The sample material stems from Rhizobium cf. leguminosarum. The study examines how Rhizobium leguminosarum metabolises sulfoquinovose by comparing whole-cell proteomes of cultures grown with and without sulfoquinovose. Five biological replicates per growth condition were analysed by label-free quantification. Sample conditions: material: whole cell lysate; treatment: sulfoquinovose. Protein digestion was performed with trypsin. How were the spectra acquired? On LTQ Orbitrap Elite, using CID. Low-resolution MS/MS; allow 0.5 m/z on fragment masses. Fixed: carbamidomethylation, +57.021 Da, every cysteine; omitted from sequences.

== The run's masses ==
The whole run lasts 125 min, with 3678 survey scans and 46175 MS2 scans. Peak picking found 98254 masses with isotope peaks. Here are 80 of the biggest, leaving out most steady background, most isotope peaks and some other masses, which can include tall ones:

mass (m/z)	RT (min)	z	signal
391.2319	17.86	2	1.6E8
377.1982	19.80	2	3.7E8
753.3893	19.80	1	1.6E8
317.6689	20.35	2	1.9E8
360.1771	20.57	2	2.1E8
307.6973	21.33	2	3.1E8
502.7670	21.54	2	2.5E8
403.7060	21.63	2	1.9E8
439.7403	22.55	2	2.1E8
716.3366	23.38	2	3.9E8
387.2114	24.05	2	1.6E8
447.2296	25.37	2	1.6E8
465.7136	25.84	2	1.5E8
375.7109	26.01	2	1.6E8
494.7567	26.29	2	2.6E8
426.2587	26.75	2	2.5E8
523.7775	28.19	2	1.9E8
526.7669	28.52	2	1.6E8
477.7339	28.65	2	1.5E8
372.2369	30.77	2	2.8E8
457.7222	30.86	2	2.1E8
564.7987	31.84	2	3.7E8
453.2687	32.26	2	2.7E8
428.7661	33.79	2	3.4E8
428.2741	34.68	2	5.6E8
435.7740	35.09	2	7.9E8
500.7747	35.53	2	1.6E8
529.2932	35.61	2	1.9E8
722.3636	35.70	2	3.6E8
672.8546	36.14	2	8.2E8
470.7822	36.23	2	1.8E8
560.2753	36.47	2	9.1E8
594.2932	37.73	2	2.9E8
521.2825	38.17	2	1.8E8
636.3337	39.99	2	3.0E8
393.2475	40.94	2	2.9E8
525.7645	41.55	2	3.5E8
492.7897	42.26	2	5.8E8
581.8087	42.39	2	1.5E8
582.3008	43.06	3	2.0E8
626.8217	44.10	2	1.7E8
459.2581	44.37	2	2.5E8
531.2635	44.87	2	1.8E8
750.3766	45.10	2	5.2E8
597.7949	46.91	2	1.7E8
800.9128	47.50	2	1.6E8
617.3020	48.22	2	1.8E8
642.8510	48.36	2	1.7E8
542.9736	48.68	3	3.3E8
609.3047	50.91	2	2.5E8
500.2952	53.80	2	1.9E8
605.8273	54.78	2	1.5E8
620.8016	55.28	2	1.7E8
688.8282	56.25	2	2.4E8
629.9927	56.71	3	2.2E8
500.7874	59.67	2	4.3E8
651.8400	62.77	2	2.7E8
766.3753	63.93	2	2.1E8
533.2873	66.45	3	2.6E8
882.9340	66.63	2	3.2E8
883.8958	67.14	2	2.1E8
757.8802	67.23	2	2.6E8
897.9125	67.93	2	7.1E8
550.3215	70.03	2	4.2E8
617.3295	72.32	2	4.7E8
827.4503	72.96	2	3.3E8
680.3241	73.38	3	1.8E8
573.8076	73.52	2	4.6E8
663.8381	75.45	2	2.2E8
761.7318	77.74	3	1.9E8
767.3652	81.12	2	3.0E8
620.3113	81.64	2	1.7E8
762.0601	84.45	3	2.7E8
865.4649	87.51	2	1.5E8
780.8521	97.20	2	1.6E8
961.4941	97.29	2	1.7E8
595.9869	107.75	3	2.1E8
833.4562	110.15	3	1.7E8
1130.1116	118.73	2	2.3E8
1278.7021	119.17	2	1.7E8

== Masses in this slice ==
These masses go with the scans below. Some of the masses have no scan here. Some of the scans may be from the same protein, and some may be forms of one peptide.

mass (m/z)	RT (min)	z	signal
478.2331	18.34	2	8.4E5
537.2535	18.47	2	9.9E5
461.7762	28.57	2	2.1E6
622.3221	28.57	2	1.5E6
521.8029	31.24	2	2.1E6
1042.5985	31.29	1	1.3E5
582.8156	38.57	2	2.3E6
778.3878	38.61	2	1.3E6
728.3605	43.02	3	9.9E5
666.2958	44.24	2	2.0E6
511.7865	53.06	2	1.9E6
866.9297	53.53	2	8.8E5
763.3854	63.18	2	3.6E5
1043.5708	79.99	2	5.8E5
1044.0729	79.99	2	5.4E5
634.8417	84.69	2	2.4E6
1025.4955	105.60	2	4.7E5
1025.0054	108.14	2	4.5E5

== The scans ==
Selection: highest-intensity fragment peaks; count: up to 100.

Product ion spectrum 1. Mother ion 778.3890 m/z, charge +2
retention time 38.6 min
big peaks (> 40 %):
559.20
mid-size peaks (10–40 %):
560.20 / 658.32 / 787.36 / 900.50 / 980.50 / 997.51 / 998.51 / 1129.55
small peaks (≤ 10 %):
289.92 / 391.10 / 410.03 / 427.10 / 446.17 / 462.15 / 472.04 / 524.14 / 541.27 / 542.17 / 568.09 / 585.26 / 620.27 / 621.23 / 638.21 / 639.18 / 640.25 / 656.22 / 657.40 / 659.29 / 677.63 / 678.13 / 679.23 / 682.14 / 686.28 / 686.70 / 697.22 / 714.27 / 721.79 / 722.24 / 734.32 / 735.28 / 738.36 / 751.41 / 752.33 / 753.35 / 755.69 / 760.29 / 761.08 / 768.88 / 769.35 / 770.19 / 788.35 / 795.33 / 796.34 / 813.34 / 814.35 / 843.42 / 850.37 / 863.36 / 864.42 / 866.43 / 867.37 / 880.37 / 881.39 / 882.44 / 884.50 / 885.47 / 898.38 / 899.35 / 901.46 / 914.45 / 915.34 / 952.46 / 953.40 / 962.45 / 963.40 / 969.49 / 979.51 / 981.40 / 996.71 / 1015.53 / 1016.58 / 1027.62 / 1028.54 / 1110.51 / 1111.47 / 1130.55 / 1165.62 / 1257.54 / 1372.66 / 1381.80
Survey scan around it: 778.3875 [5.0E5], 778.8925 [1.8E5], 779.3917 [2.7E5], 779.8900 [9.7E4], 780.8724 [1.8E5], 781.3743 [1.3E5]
Assignments: 559.20 -> y5, 658.32 -> y6, 787.36 -> y7, 900.50 -> y8, 1015.53 -> y9, 1129.55 -> y10, 686.28 -> y13^2, 721.79 -> y14^2, 656.22 -> b7, 898.38 -> b9, 997.51 -> b10, 638.21 -> b7-H2O, 639.18 -> b7-NH3, 751.41 -> b8-H2O, 752.33 -> b8-NH3, 880.37 -> b9-H2O, 881.39 -> b9-NH3, 979.51 -> b10-H2O, 980.50 -> b10-NH3, 560.20 -> y5 13C, 640.25 -> b7-NH3 13C, 657.40 -> b7 13C, 659.29 -> y6 13C, 753.35 -> b8-NH3 13C, 788.35 -> y7 13C, 899.35 -> b9 13C, 901.46 -> y8 13C, 981.40 -> b10-NH3 13C, 998.51 -> b10 13C, 1016.58 -> y9 13C, 1130.55 -> y10 13C
Top hit: LAGGQNDIEVPATDR (very strong)
From: HAMP domain-containing protein (HLI17_27640, A0A7Y2R9S5, Rhizobium laguerreae)

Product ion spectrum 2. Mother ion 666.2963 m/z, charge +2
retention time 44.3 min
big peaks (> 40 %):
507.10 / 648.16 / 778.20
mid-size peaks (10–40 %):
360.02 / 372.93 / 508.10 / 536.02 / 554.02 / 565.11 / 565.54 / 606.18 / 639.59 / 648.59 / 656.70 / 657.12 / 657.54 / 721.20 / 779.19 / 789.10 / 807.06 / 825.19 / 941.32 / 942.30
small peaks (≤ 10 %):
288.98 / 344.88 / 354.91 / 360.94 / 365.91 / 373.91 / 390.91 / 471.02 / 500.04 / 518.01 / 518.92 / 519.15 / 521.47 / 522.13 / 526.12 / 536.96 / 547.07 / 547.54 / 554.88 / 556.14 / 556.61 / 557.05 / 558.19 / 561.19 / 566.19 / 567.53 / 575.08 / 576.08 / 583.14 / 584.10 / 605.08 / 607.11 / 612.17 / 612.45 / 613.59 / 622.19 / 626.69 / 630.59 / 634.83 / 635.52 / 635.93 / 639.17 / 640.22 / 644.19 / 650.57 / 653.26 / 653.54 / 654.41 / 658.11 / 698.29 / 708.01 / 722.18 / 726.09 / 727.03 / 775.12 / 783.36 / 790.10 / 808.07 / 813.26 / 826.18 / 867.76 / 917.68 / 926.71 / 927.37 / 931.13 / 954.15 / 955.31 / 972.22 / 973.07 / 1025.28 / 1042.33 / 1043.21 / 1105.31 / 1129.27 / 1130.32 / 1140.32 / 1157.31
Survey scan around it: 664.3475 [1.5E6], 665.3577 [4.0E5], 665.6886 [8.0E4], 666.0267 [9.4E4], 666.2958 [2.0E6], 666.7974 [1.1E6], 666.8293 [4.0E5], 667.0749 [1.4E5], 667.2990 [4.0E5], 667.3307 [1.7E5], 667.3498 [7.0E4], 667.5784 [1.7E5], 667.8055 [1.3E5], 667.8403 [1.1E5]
Assignments: 288.98 -> y2, 360.02 -> y3, 507.10 -> y4, 606.18 -> y5, 721.20 -> y6, 778.20 -> y7, 941.32 -> y8, 1042.33 -> y9, 565.11 -> y10^2, 390.91 -> b4, 554.02 -> b5, 726.09 -> b7, 825.19 -> b8, 972.22 -> b9, 1043.21 -> b10, 1157.31 -> b11, 372.93 -> b4-H2O, 536.02 -> b5-H2O, 708.01 -> b7-H2O, 954.15 -> b9-H2O, 1140.32 -> b11-NH3, 526.12 -> a5, 657.12 -> p-H2O^2, 360.94 -> y3 13C, 373.91 -> b4-H2O 13C, 508.10 -> y4 13C, 536.96 -> b5-H2O 13C, 554.88 -> b5 13C, 607.11 -> y5 13C, 722.18 -> y6 13C, 727.03 -> b7 13C, 779.19 -> y7 13C, 826.18 -> b8 13C, 942.30 -> y8 13C, 955.31 -> b9-H2O 13C, 973.07 -> b9 13C
Top hit: SDSTYGDVFANR (very strong)
From: HAMP domain-containing protein (HLI17_27640, A0A7Y2R9S5, Rhizobium laguerreae)

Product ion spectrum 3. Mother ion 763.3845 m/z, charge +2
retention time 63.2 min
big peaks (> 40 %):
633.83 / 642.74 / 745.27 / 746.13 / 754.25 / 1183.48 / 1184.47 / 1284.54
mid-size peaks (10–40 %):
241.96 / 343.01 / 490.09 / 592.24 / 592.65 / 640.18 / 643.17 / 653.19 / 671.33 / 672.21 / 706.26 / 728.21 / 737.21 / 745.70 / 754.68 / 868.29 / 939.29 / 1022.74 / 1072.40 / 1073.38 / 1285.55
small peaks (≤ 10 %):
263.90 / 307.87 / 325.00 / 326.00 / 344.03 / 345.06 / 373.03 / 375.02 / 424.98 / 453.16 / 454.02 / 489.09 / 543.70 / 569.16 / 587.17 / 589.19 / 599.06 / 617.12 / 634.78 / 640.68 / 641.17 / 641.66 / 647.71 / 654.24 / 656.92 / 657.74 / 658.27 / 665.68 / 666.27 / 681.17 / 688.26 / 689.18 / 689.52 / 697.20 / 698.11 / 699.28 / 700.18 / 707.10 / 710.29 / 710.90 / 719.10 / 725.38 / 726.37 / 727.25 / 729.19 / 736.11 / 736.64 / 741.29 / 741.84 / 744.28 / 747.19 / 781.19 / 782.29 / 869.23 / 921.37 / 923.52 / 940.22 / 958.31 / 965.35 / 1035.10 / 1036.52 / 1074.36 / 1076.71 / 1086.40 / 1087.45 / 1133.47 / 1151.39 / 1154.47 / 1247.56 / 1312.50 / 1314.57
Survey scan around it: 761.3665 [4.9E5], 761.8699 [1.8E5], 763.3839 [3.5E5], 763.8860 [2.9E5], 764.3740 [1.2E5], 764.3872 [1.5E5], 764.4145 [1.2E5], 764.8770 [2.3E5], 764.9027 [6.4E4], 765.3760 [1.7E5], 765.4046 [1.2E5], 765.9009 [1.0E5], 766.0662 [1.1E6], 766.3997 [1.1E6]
Assignments: 490.09 -> y4, 653.19 -> y5, 781.19 -> y6, 868.29 -> y7, 939.29 -> y8, 1086.40 -> y9, 543.70 -> y9^2, 1183.48 -> y10, 592.24 -> y10^2, 1284.54 -> y11, 642.74 -> y11^2, 241.96 -> b2, 343.01 -> b3, 587.17 -> b5, 658.27 -> b6, 745.27 -> b7, 1036.52 -> b9, 1151.39 -> b10, 921.37 -> y8-H2O, 633.83 -> y11-H2O^2, 325.00 -> b3-H2O, 569.16 -> b5-H2O, 640.18 -> b6-H2O, 727.25 -> b7-H2O, 728.21 -> b7-NH3, 1133.47 -> b10-H2O, 754.25 -> p-H2O^2, 729.19 -> b7-NH3 13C, 782.29 -> y6 13C, 869.23 -> y7 13C, 940.22 -> y8 13C, 1087.45 -> y9 13C, 1184.47 -> y10 13C, 1285.55 -> y11 13C
Top hit: IQTPFASQYDSLR (weak) / LQTPFASQYDSLR (weak)
The I/L forms fit the peaks equally well.
From: HAMP domain-containing protein (HLI17_27640, A0A7Y2R9S5, Rhizobium laguerreae)

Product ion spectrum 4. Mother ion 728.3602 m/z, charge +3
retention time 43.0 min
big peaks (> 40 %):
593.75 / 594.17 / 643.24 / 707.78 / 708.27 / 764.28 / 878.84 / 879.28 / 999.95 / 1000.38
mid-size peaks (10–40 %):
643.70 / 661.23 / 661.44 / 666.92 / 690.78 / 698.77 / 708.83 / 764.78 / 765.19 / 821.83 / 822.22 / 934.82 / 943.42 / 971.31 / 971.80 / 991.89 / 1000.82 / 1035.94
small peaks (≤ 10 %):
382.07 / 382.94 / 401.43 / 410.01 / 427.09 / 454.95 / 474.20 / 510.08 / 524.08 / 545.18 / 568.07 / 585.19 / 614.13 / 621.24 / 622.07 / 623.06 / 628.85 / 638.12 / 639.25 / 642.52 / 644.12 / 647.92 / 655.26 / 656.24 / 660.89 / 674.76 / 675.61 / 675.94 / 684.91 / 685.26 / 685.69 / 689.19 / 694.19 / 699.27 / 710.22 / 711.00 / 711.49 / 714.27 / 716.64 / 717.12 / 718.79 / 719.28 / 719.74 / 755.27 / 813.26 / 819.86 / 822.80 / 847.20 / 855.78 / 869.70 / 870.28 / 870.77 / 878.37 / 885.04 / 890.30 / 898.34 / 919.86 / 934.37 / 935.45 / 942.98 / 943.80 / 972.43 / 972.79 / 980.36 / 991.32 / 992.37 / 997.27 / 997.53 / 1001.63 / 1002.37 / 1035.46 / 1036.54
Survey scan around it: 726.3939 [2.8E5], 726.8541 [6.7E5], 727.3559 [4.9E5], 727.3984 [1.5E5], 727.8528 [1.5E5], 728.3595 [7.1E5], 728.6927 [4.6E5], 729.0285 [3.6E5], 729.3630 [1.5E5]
Compared with scan 1, this peptide measures about 627.30 Da heavier. Recurring here: scan 1's b7, b9 and b10. Shifted by that mass, divided by the ion's charge: that scan's y13^2 to 999.95 (y19^2 here).
Assignments: 474.20 -> y4, 593.75 -> y11^2, 643.24 -> y12^2, 707.78 -> y13^2, 764.28 -> y14^2, 821.83 -> y15^2, 878.84 -> y16^2, 943.42 -> y17^2, 971.31 -> y18^2, 999.95 -> y19^2, 1035.94 -> y20^2, 690.78 -> y20^3, 656.24 -> b7, 898.34 -> b9, 997.53 -> b10
Top hit: LAGGQNDIEVPATDRGDEIGR (very strong)
From: HAMP domain-containing protein (HLI17_27640, A0A7Y2R9S5, Rhizobium laguerreae)

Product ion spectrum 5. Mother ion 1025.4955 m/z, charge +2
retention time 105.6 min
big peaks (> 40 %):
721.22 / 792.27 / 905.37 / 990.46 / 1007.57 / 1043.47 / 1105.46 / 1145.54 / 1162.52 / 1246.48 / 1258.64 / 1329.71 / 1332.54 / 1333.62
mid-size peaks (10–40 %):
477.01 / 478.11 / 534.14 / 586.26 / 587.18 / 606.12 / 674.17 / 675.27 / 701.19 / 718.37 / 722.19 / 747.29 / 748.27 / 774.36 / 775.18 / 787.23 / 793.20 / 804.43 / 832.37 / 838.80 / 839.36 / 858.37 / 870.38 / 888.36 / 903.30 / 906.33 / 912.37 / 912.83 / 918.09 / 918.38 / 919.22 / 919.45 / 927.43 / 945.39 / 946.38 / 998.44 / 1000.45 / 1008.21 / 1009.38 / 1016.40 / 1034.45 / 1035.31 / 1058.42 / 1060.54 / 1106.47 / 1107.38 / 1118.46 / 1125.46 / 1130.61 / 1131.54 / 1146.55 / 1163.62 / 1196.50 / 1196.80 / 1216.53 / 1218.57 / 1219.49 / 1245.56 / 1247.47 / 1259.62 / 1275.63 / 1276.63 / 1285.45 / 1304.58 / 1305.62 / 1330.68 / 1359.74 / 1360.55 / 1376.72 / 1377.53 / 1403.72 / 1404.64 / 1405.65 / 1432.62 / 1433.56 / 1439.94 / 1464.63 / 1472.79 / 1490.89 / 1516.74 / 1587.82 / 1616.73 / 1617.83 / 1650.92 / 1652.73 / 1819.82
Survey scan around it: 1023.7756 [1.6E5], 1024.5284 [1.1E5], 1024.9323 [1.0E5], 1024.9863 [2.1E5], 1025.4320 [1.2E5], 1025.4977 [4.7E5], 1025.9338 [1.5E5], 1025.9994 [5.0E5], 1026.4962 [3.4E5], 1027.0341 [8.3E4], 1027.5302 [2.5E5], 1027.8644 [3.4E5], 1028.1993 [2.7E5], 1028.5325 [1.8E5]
Assignments: 606.12 -> y6, 721.22 -> y7, 792.27 -> y8, 905.37 -> y9, 1034.45 -> y10, 1105.46 -> y11, 1218.57 -> y12, 1275.63 -> y13, 1332.54 -> y14, 1403.72 -> y15, 1516.74 -> y16, 1587.82 -> y17, 534.14 -> b5, 718.37 -> b7, 832.37 -> b9, 945.39 -> b10, 1145.54 -> b12, 1258.64 -> b13, 1329.71 -> b14, 1616.73 -> b17, 888.36 -> y9-NH3, 927.43 -> b10-H2O, 998.44 -> b11-H2O, 747.29 -> a8, 804.43 -> a9, 722.19 -> y7 13C, 793.20 -> y8 13C, 906.33 -> y9 13C, 1106.47 -> y11 13C, 1146.55 -> b12 13C, 1219.49 -> y12 13C, 1259.62 -> b13 13C, 1276.63 -> y13 13C, 1330.68 -> b14 13C, 1333.62 -> y14 13C, 1404.64 -> y15 13C, 1617.83 -> b17 13C
Top hit: YAIDALAGGLAELAN(deam)GDMAGR (strong)
From: HAMP domain-containing protein (HLI17_27640, A0A7Y2R9S5, Rhizobium laguerreae)

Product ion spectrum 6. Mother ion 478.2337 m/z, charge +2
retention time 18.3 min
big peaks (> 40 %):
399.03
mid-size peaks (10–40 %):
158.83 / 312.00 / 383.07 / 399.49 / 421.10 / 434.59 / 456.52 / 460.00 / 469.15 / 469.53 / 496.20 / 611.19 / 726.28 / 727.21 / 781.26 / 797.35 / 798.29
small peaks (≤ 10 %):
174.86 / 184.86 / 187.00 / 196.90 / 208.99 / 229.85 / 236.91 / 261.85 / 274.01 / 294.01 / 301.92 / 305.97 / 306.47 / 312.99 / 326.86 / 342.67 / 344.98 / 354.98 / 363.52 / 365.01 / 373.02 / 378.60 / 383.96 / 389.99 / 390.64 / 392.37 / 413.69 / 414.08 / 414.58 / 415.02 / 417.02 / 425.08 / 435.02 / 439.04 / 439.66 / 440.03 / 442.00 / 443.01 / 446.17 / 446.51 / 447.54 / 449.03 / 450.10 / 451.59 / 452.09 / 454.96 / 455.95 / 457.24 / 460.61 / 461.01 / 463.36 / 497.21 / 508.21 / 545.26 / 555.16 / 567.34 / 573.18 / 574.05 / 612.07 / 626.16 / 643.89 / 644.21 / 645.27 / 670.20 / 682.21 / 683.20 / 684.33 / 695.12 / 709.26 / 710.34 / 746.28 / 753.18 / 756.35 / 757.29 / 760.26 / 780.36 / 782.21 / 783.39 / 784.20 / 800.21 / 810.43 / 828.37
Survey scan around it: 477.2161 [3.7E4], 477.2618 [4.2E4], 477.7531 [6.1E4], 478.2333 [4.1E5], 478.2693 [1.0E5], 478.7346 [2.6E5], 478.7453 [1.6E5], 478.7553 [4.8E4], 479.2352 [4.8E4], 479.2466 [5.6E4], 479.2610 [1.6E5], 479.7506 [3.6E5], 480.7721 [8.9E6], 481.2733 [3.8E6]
Assignments: 312.00 -> y2, 383.07 -> y3, 496.20 -> y4, 611.19 -> y5, 726.28 -> y6, 797.35 -> y7, 399.03 -> y7^2, 434.59 -> y8^2, 158.83 -> b2, 344.98 -> b4, 460.00 -> b5, 573.18 -> b6, 644.21 -> b7, 781.26 -> b8, 294.01 -> y2-H2O, 365.01 -> y3-H2O, 442.00 -> b5-H2O, 555.16 -> b6-H2O, 626.16 -> b7-H2O, 469.15 -> p-H2O^2, 383.96 -> y3 13C, 443.01 -> b5-H2O 13C, 497.21 -> y4 13C, 574.05 -> b6 13C, 612.07 -> y5 13C, 727.21 -> y6 13C, 782.21 -> b8 13C, 798.29 -> y7 13C
Top hit: SAADDLAHR (very strong)
From: HAMP domain-containing protein (HLI17_27640, A0A7Y2R9S5, Rhizobium laguerreae)

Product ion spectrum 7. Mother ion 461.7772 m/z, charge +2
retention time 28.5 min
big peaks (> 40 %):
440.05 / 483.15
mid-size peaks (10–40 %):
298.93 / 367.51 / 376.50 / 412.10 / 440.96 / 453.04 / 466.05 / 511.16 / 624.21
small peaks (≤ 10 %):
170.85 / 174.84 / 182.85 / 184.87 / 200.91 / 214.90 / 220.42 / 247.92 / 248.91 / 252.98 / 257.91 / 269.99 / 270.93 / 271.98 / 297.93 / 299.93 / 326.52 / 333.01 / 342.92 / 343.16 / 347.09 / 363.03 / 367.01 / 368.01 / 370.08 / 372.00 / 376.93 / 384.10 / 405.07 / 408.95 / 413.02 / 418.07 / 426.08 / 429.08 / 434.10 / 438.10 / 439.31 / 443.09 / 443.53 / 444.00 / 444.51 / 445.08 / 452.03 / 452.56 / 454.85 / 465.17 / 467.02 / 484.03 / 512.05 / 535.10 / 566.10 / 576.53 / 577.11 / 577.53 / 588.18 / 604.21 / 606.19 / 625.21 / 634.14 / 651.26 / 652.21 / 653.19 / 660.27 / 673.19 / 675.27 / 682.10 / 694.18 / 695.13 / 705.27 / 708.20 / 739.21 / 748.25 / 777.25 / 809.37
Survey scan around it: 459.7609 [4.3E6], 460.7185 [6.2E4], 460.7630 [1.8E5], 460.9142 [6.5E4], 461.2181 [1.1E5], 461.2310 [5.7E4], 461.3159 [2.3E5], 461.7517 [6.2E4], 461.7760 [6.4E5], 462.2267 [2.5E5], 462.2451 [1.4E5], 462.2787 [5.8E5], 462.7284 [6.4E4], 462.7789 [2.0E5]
Assignments: 174.84 -> y1, 271.98 -> y2, 440.05 -> y4, 511.16 -> y5, 624.21 -> y6, 376.50 -> y7^2, 809.37 -> y8, 405.07 -> y8^2, 298.93 -> b3, 412.10 -> b4, 483.15 -> b5, 651.26 -> b7, 466.05 -> b5-NH3, 384.10 -> a4, 452.56 -> p-H2O^2, 413.02 -> b4 13C, 440.96 -> y4 13C, 467.02 -> b5-NH3 13C, 484.03 -> b5 13C, 512.05 -> y5 13C, 625.21 -> y6 13C
Top hit: LGQLAPAPR (very strong)
From: HAMP domain-containing protein (HLI17_27640, A0A7Y2R9S5, Rhizobium laguerreae)

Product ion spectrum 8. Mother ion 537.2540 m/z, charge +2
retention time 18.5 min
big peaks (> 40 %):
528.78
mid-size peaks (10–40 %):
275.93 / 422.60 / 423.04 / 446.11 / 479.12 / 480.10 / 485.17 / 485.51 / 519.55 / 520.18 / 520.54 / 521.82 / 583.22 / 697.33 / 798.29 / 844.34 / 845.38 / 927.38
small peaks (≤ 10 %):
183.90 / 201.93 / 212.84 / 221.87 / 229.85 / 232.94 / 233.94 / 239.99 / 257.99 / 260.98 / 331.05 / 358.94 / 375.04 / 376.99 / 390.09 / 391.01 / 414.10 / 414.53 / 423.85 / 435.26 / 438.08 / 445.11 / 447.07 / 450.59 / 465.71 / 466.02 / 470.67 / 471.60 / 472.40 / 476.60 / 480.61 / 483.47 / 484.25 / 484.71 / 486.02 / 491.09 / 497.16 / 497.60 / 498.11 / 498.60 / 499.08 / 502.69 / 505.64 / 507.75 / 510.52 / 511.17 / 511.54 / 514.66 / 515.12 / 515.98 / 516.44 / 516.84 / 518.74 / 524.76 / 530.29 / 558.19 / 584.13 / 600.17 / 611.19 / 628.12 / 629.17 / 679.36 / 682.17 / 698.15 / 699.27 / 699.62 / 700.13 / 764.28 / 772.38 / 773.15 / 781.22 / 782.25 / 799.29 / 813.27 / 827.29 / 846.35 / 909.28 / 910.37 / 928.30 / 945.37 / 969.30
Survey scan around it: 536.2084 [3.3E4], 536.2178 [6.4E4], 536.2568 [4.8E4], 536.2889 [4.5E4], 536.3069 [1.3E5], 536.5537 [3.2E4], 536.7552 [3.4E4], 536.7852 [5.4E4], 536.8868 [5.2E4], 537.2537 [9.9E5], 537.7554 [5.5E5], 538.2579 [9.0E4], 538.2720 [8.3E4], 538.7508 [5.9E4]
Assignments: 275.93 -> y2, 375.04 -> y3, 446.11 -> y4, 583.22 -> y5, 697.33 -> y6, 844.34 -> y7, 422.60 -> y7^2, 480.10 -> y8^2, 229.85 -> b2, 376.99 -> b3, 491.09 -> b4, 628.12 -> b5, 699.27 -> b6, 798.29 -> b7, 927.38 -> b8, 257.99 -> y2-H2O, 827.29 -> y7-NH3, 212.84 -> b2-NH3, 611.19 -> b5-NH3, 781.22 -> b7-NH3, 910.37 -> b8-NH3, 201.93 -> a2, 447.07 -> y4 13C, 584.13 -> y5 13C, 629.17 -> b5 13C, 698.15 -> y6 13C, 782.25 -> b7-NH3 13C, 799.29 -> b7 13C, 928.30 -> b8 13C
Top hit: NDFNHAVEK (very strong)
From: HAMP domain-containing protein (HLI17_27640, A0A7Y2R9S5, Rhizobium laguerreae)

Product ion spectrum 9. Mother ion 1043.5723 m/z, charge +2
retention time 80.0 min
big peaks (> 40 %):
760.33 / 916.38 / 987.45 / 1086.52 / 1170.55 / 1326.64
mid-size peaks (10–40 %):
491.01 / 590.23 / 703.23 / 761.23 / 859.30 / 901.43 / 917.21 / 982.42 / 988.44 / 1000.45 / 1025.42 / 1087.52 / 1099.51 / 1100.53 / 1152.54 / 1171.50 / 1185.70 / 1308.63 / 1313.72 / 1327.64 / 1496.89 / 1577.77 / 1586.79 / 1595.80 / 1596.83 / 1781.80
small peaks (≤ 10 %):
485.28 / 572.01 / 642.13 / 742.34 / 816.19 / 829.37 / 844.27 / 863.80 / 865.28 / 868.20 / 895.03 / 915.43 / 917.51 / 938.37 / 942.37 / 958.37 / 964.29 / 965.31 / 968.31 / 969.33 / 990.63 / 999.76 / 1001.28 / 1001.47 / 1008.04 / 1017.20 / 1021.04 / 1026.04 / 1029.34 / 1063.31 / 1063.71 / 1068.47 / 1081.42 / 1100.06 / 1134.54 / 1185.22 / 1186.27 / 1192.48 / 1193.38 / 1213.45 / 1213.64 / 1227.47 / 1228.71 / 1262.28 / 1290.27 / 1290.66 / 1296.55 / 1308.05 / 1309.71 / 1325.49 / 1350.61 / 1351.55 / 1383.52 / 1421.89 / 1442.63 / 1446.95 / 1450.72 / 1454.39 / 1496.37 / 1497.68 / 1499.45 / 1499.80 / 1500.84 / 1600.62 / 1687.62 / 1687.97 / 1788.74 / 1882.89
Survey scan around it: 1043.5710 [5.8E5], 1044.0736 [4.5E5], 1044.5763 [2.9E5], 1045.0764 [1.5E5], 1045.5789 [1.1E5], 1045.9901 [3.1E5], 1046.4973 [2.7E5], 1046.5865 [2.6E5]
Assignments: 590.23 -> y6, 703.23 -> y7, 760.33 -> y8, 859.30 -> y9, 916.38 -> y10, 987.45 -> y11, 1086.52 -> y12, 1185.70 -> y13, 1313.72 -> y14, 1442.63 -> y15, 1499.80 -> y16, 1586.79 -> y17, 1687.97 -> y18, 895.03 -> y19^2, 1008.04 -> y21^2, 901.43 -> b9, 1000.45 -> b10, 1099.51 -> b11, 1170.55 -> b12, 1227.47 -> b13, 1326.64 -> b14, 1383.52 -> b15, 1496.89 -> b16, 1595.80 -> b17, 1781.80 -> b19, 1882.89 -> b20, 742.34 -> y8-H2O, 1068.47 -> y12-H2O, 1296.55 -> y14-NH3, 982.42 -> b10-H2O, 1081.42 -> b11-H2O, 1152.54 -> b12-H2O, 1308.63 -> b14-H2O, 1577.77 -> b17-H2O, 761.23 -> y8 13C, 917.21 -> y10 13C, 988.44 -> y11 13C, 1001.28 -> b10 13C, 1087.52 -> y12 13C, 1171.50 -> b12 13C, 1327.64 -> b14 13C, 1500.84 -> y16 13C, 1596.83 -> b17 13C
Top hit: ALITTSGEQVVAGVGLVGETGK (very strong)
From: HAMP domain-containing protein (HLI17_27640, A0A7Y2R9S5, Rhizobium laguerreae)

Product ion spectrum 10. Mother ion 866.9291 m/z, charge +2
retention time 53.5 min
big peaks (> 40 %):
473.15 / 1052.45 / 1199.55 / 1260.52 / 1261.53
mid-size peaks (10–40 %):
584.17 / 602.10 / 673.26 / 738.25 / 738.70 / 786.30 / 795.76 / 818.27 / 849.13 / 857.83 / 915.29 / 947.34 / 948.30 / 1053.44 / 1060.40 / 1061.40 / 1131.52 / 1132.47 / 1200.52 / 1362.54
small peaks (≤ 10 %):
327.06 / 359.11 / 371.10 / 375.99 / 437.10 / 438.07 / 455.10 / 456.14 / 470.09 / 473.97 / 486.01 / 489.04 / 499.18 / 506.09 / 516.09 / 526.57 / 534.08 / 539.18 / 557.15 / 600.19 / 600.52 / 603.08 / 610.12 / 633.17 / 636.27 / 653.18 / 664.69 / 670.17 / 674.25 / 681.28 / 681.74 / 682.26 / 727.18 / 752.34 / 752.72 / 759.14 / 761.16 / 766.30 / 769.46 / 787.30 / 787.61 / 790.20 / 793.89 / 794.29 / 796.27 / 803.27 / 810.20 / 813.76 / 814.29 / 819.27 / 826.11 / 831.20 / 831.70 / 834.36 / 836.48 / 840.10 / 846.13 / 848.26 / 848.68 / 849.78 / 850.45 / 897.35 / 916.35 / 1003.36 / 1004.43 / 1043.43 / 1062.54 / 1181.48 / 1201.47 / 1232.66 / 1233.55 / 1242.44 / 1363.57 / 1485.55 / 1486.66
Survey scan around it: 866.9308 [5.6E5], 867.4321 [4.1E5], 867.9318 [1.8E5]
Assignments: 473.15 -> y4, 602.10 -> y5, 673.26 -> y6, 786.30 -> y7, 915.29 -> y8, 1052.45 -> y9, 1199.55 -> y10, 600.19 -> y10^2, 1362.54 -> y11, 682.26 -> y11^2, 738.25 -> y12^2, 795.76 -> y13^2, 371.10 -> b4, 534.08 -> b5, 681.28 -> b6, 818.27 -> b7, 947.34 -> b8, 1060.40 -> b9, 1131.52 -> b10, 1260.52 -> b11, 1485.55 -> b13, 359.11 -> y3-NH3, 584.17 -> y5-H2O, 897.35 -> y8-H2O, 1181.48 -> y10-H2O, 516.09 -> b5-H2O, 1242.44 -> b11-H2O, 506.09 -> a5, 653.18 -> a6, 857.83 -> p-H2O^2, 473.97 -> y4 13C, 603.08 -> y5 13C, 674.25 -> y6 13C, 787.30 -> y7 13C, 819.27 -> b7 13C, 916.35 -> y8 13C, 948.30 -> b8 13C, 1053.44 -> y9 13C, 1061.40 -> b9 13C, 1132.47 -> b10 13C, 1200.52 -> y10 13C, 1261.53 -> b11 13C, 1363.57 -> y11 13C, 1486.66 -> b13 13C
Top hit: AADLYFHELAEPQTK (very strong)
From: HAMP domain-containing protein (HLI17_27640, A0A7Y2R9S5, Rhizobium laguerreae)

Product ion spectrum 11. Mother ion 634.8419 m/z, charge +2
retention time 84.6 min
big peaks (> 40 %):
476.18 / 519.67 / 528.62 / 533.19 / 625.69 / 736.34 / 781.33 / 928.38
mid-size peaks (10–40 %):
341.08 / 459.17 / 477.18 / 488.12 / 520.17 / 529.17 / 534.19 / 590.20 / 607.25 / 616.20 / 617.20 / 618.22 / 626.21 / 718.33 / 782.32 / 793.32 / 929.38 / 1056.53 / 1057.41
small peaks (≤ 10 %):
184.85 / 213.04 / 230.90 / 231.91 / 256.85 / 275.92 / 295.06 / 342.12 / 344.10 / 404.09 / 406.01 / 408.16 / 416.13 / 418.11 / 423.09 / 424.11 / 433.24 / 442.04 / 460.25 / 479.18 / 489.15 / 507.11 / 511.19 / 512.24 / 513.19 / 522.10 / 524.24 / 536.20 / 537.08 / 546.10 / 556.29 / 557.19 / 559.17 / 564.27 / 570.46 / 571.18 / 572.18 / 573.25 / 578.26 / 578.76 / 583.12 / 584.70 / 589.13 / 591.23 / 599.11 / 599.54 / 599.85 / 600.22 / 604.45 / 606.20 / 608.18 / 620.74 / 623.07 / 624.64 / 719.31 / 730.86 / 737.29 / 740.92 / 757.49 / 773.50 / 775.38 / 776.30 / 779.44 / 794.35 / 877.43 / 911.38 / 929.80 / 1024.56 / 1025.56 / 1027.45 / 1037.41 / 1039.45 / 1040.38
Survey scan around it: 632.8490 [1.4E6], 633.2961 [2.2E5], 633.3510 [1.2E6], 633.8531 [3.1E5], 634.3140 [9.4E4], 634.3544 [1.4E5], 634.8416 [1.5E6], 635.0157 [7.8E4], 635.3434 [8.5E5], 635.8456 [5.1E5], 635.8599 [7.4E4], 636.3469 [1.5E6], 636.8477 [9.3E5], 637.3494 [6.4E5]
Assignments: 231.91 -> y2, 476.18 -> y4, 533.19 -> y5, 781.33 -> y7, 928.38 -> y8, 1056.53 -> y9, 528.62 -> y9^2, 213.04 -> b2, 341.08 -> b3, 488.12 -> b4, 736.34 -> b6, 793.32 -> b7, 1037.41 -> b9, 459.17 -> y4-NH3, 616.20 -> y6-H2O, 911.38 -> y8-NH3, 1039.45 -> y9-NH3, 718.33 -> b6-H2O, 775.38 -> b7-H2O, 607.25 -> a5, 617.20 -> y6-NH3 or b5-H2O, 625.69 -> p-H2O^2, 477.18 -> y4 13C, 489.15 -> b4 13C, 534.19 -> y5 13C, 737.29 -> b6 13C, 782.32 -> y7 13C, 794.35 -> b7 13C, 929.38 -> y8 13C, 1057.41 -> y9 13C
Top hit: LVQFFTGPFGR (very strong)
From: Conjugal transfer protein TrbC (BMW22_26825, A0A1L3ZHT1, Rhizobium leguminosarum)

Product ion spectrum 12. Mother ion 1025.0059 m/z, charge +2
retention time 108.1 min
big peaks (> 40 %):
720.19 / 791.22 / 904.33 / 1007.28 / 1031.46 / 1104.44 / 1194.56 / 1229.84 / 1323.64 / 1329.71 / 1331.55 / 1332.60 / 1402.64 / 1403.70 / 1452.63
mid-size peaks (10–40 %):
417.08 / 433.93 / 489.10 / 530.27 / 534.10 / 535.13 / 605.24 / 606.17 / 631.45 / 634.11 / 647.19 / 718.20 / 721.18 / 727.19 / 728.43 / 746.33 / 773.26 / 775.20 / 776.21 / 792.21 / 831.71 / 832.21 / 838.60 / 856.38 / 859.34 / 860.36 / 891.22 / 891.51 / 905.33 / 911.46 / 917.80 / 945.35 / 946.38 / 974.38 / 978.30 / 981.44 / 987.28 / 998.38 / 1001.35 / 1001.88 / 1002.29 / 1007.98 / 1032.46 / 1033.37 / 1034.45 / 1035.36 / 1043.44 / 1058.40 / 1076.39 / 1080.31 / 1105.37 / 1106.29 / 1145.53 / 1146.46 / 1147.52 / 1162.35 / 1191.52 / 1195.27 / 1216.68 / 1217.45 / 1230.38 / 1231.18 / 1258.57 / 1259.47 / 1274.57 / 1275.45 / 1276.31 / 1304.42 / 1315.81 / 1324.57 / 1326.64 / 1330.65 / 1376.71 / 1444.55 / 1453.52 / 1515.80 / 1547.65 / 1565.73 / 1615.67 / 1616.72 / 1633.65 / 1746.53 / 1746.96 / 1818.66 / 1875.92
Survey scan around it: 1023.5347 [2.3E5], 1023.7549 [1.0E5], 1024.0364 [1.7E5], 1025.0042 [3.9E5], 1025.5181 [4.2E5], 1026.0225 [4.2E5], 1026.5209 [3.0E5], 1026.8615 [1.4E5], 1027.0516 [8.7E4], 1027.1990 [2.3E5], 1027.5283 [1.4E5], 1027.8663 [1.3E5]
Against scan 5, this peptide measures about 0.98 Da lighter. Recurring here: scan 5's b5, b7, b9, b10, b12, b13, b14 and y6.
Assignments: 606.17 -> y6, 720.19 -> y7, 791.22 -> y8, 904.33 -> y9, 1033.37 -> y10, 1104.44 -> y11, 1217.45 -> y12, 1274.57 -> y13, 1331.55 -> y14, 1402.64 -> y15, 1515.80 -> y16, 534.10 -> b5, 647.19 -> b6, 718.20 -> b7, 775.20 -> b8, 832.21 -> b9, 945.35 -> b10, 1145.53 -> b12, 1258.57 -> b13, 1329.71 -> b14, 1615.67 -> b17, 417.08 -> y4-NH3, 773.26 -> y8-H2O, 998.38 -> b11-H2O, 721.18 -> y7 13C, 792.21 -> y8 13C, 905.33 -> y9 13C, 1034.45 -> y10 13C, 1105.37 -> y11 13C, 1146.46 -> b12 13C, 1259.47 -> b13 13C, 1275.45 -> y13 13C, 1330.65 -> b14 13C, 1332.60 -> y14 13C, 1616.72 -> b17 13C
Top hit: YAIDALAGGLAELANGDMAGR (very strong)
From: HAMP domain-containing protein (HLI17_27640, A0A7Y2R9S5, Rhizobium laguerreae)

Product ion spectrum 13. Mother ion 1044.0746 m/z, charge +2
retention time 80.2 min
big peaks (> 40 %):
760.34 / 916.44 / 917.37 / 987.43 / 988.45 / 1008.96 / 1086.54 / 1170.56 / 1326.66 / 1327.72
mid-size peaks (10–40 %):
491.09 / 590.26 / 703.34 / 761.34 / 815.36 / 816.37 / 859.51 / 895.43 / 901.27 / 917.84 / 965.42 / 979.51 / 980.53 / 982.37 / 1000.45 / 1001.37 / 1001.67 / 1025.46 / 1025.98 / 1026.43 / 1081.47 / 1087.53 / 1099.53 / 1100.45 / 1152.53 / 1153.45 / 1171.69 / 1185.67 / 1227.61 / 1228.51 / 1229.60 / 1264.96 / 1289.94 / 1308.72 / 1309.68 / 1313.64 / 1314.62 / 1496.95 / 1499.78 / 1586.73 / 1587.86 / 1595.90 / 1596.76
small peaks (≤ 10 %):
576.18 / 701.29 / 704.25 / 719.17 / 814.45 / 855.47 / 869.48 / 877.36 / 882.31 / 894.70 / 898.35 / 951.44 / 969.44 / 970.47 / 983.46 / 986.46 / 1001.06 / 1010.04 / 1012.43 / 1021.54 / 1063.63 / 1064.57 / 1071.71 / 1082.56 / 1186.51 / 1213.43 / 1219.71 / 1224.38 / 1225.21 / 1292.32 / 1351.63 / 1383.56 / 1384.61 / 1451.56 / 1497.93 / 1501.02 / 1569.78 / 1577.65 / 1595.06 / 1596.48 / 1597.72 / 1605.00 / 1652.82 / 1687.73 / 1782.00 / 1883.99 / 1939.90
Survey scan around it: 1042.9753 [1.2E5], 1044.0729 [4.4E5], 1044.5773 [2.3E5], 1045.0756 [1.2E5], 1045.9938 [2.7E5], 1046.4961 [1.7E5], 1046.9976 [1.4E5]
Assignments: 491.09 -> y5, 590.26 -> y6, 703.34 -> y7, 760.34 -> y8, 859.51 -> y9, 916.44 -> y10, 987.43 -> y11, 1086.54 -> y12, 1185.67 -> y13, 1313.64 -> y14, 1499.78 -> y16, 1586.73 -> y17, 1687.73 -> y18, 951.44 -> y20^2, 901.27 -> b9, 1000.45 -> b10, 1099.53 -> b11, 1170.56 -> b12, 1227.61 -> b13, 1326.66 -> b14, 1383.56 -> b15, 1595.90 -> b17, 1652.82 -> b18, 1782.00 -> b19, 1939.90 -> b21, 969.44 -> y11-H2O, 1569.78 -> y17-NH3, 1883.99 -> y20-H2O, 982.37 -> b10-H2O, 1081.47 -> b11-H2O, 1152.53 -> b12-H2O, 1308.72 -> b14-H2O, 704.25 -> y7 13C, 761.34 -> y8 13C, 917.37 -> y10 13C, 988.45 -> y11 13C, 1087.53 -> y12 13C, 1100.45 -> b11 13C, 1153.45 -> b12-H2O 13C, 1171.69 -> b12 13C, 1186.51 -> y13 13C, 1228.51 -> b13 13C, 1309.68 -> b14-H2O 13C, 1314.62 -> y14 13C, 1327.72 -> b14 13C, 1587.86 -> y17 13C
Top hit: ALITTSGEQVVAGVGLVGETGK isolated at M+1 (very strong)
From: HAMP domain-containing protein (HLI17_27640, A0A7Y2R9S5, Rhizobium laguerreae)

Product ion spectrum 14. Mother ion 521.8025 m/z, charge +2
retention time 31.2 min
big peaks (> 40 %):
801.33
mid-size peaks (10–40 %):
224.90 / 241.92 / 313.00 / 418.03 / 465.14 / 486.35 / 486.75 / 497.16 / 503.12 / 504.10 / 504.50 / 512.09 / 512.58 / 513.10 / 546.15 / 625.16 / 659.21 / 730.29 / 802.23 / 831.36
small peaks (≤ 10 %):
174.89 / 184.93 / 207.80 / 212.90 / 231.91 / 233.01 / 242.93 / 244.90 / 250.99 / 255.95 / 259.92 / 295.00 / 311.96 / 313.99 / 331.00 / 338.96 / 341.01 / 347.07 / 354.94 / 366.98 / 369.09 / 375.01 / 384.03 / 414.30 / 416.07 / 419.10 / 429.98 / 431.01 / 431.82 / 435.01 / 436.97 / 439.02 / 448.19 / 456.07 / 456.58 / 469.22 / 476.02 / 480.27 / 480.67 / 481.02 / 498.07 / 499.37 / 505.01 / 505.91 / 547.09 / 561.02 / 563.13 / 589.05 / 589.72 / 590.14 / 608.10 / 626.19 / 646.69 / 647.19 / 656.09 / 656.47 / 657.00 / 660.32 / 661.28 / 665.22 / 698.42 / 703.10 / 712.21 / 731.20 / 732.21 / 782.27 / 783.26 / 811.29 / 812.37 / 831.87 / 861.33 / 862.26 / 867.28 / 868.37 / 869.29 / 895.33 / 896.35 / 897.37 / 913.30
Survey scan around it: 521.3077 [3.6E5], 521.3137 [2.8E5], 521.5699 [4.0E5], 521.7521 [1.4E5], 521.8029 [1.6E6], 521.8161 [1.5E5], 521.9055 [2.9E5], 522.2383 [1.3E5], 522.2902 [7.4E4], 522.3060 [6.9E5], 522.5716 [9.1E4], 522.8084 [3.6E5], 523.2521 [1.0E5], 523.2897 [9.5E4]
Assignments: 174.89 -> y1, 231.91 -> y2, 331.00 -> y3, 418.03 -> y4, 546.15 -> y5, 659.21 -> y6, 730.29 -> y7, 801.33 -> y8, 465.14 -> y9^2, 241.92 -> b2, 313.00 -> b3, 384.03 -> b4, 497.16 -> b5, 625.16 -> b6, 811.29 -> b8, 868.37 -> b9, 224.90 -> b2-NH3, 295.00 -> b3-H2O, 366.98 -> b4-NH3, 512.58 -> p-H2O^2, 419.10 -> y4 13C, 547.09 -> y5 13C, 626.19 -> b6 13C, 660.32 -> y6 13C, 731.20 -> y7 13C, 802.23 -> y8 13C, 869.29 -> b9 13C
Top hit: LQAALQSVGR (very strong)
From: HAMP domain-containing protein (HLI17_27640, A0A7Y2R9S5, Rhizobium laguerreae)

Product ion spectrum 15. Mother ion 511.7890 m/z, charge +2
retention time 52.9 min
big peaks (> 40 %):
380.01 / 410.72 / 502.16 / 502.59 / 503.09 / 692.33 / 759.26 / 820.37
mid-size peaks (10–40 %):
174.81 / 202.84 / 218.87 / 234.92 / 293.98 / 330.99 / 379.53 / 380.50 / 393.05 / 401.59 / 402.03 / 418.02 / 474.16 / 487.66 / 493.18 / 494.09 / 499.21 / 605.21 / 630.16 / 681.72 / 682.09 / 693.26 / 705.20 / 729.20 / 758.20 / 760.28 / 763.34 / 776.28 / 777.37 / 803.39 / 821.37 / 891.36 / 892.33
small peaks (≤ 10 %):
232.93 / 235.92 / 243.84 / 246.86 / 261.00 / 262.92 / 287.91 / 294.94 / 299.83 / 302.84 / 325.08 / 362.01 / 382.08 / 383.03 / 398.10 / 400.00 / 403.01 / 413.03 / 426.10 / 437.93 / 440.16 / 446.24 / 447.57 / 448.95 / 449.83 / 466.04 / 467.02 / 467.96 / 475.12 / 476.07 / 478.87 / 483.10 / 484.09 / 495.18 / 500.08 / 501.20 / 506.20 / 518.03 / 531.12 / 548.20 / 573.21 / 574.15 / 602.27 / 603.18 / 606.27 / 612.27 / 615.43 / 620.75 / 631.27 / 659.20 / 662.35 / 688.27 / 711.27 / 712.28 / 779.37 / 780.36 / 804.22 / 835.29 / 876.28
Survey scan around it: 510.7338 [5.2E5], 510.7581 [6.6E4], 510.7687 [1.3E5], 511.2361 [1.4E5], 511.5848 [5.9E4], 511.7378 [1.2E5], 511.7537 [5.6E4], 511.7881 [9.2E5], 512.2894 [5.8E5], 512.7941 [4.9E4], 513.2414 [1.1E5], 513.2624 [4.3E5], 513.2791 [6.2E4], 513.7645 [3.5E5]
Assignments: 293.98 -> y2, 393.05 -> y3, 506.20 -> y4, 605.21 -> y5, 692.33 -> y6, 820.37 -> y7, 410.72 -> y7^2, 891.36 -> y8, 202.84 -> b2, 330.99 -> b3, 418.02 -> b4, 630.16 -> b6, 729.20 -> b7, 876.28 -> b8, 400.00 -> b4-H2O, 711.27 -> b7-H2O, 712.28 -> b7-NH3, 502.59 -> p-H2O^2, 606.27 -> y5 13C, 631.27 -> b6 13C, 693.26 -> y6 13C, 821.37 -> y7 13C, 892.33 -> y8 13C
Top hit: MAQSVLVFK (very strong)
From: HAMP domain-containing protein (HLI17_27640, A0A7Y2R9S5, Rhizobium laguerreae)

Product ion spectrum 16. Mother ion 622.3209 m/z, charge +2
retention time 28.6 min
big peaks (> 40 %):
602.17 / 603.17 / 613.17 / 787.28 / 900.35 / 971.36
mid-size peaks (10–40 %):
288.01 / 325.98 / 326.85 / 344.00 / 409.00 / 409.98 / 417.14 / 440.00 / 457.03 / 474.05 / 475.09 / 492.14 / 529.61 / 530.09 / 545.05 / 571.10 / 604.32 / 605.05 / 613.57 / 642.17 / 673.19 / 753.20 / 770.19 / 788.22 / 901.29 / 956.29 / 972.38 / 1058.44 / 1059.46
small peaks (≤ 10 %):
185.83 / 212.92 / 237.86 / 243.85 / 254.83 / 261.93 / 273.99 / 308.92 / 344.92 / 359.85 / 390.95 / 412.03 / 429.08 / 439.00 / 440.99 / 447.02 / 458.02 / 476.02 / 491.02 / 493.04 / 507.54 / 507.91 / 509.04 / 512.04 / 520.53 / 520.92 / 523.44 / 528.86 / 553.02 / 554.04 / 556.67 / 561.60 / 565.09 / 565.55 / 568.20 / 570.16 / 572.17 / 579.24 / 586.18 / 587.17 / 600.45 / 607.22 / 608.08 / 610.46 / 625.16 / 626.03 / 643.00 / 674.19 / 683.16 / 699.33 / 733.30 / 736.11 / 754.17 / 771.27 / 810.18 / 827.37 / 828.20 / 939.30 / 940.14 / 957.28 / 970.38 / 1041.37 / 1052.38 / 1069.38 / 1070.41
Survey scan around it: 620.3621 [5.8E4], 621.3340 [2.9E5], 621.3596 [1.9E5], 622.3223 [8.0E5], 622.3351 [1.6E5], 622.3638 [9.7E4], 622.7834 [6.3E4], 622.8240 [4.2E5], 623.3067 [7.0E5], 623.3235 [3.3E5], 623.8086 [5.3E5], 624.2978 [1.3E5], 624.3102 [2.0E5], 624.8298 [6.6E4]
Assignments: 288.01 -> y2, 417.14 -> y3, 474.05 -> y4, 545.05 -> y5, 602.17 -> y6, 673.19 -> y7, 787.28 -> y8, 900.35 -> y9, 971.36 -> y10, 1058.44 -> y11, 529.61 -> y11^2, 344.00 -> b4, 457.03 -> b5, 571.10 -> b6, 642.17 -> b7, 699.33 -> b8, 770.19 -> b9, 827.37 -> b10, 956.29 -> b11, 1069.38 -> b12, 325.98 -> b4-H2O, 439.00 -> b5-H2O, 440.00 -> b5-NH3, 554.04 -> b6-NH3, 625.16 -> b7-NH3, 753.20 -> b9-NH3, 810.18 -> b10-NH3, 939.30 -> b11-NH3, 1052.38 -> b12-NH3, 429.08 -> a5, 613.17 -> p-H2O^2, 440.99 -> b5-NH3 13C, 458.02 -> b5 13C, 572.17 -> b6 13C, 626.03 -> b7-NH3 13C, 643.00 -> b7 13C, 674.19 -> y7 13C, 754.17 -> b9-NH3 13C, 788.22 -> y8 13C, 901.29 -> y9 13C, 957.28 -> b11 13C, 972.38 -> y10 13C, 1059.46 -> y11 13C, 1070.41 -> b12 13C
Top hit: NASAINAGAGEIR (very strong)
From: HAMP domain-containing protein (HLI17_27640, A0A7Y2R9S5, Rhizobium laguerreae)

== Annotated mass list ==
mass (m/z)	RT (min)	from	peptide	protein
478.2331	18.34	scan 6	SAADDLAHR	HAMP domain-containing protein (A0A7Y2R9S5)
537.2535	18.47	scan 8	NDFNHAVEK	HAMP domain-containing protein (A0A7Y2R9S5)
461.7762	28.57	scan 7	LGQLAPAPR	HAMP domain-containing protein (A0A7Y2R9S5)
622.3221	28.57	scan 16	NASAINAGAGEIR	HAMP domain-containing protein (A0A7Y2R9S5)
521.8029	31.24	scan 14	LQAALQSVGR	HAMP domain-containing protein (A0A7Y2R9S5)
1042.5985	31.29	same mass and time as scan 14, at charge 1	LQAALQSVGR	HAMP domain-containing protein (A0A7Y2R9S5)
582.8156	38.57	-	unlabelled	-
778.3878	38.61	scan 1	LAGGQNDIEVPATDR	HAMP domain-containing protein (A0A7Y2R9S5)
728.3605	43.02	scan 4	LAGGQNDIEVPATDRGDEIGR	HAMP domain-containing protein (A0A7Y2R9S5)
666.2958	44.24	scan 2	SDSTYGDVFANR	HAMP domain-containing protein (A0A7Y2R9S5)
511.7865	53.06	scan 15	MAQSVLVFK	HAMP domain-containing protein (A0A7Y2R9S5)
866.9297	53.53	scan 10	AADLYFHELAEPQTK	HAMP domain-containing protein (A0A7Y2R9S5)
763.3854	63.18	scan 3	IQTPFASQYDSLR (I or L uncertain)	HAMP domain-containing protein (A0A7Y2R9S5)
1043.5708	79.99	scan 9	ALITTSGEQVVAGVGLVGETGK	HAMP domain-containing protein (A0A7Y2R9S5)
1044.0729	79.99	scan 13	ALITTSGEQVVAGVGLVGETGK isolated at M+1	HAMP domain-containing protein (A0A7Y2R9S5)
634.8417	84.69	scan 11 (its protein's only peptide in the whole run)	LVQFFTGPFGR	Conjugal transfer protein TrbC (A0A1L3ZHT1) (rests on one peptide)
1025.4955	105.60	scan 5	YAIDALAGGLAELAN(deam)GDMAGR	HAMP domain-containing protein (A0A7Y2R9S5)
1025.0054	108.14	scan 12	YAIDALAGGLAELANGDMAGR	HAMP domain-containing protein (A0A7Y2R9S5)

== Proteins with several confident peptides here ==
- Scans 1, 2, 3, 4, 5, 6, 7, 8, 9, 10, 12, 13, 14, 15 and 16: 13 peptides of HAMP domain-containing protein (HLI17_27640, A0A7Y2R9S5, Rhizobium laguerreae). These scans cover residues 76-87, 117-131, 227-256, 296-370, 495-516 and 593-601 of its 644 residues.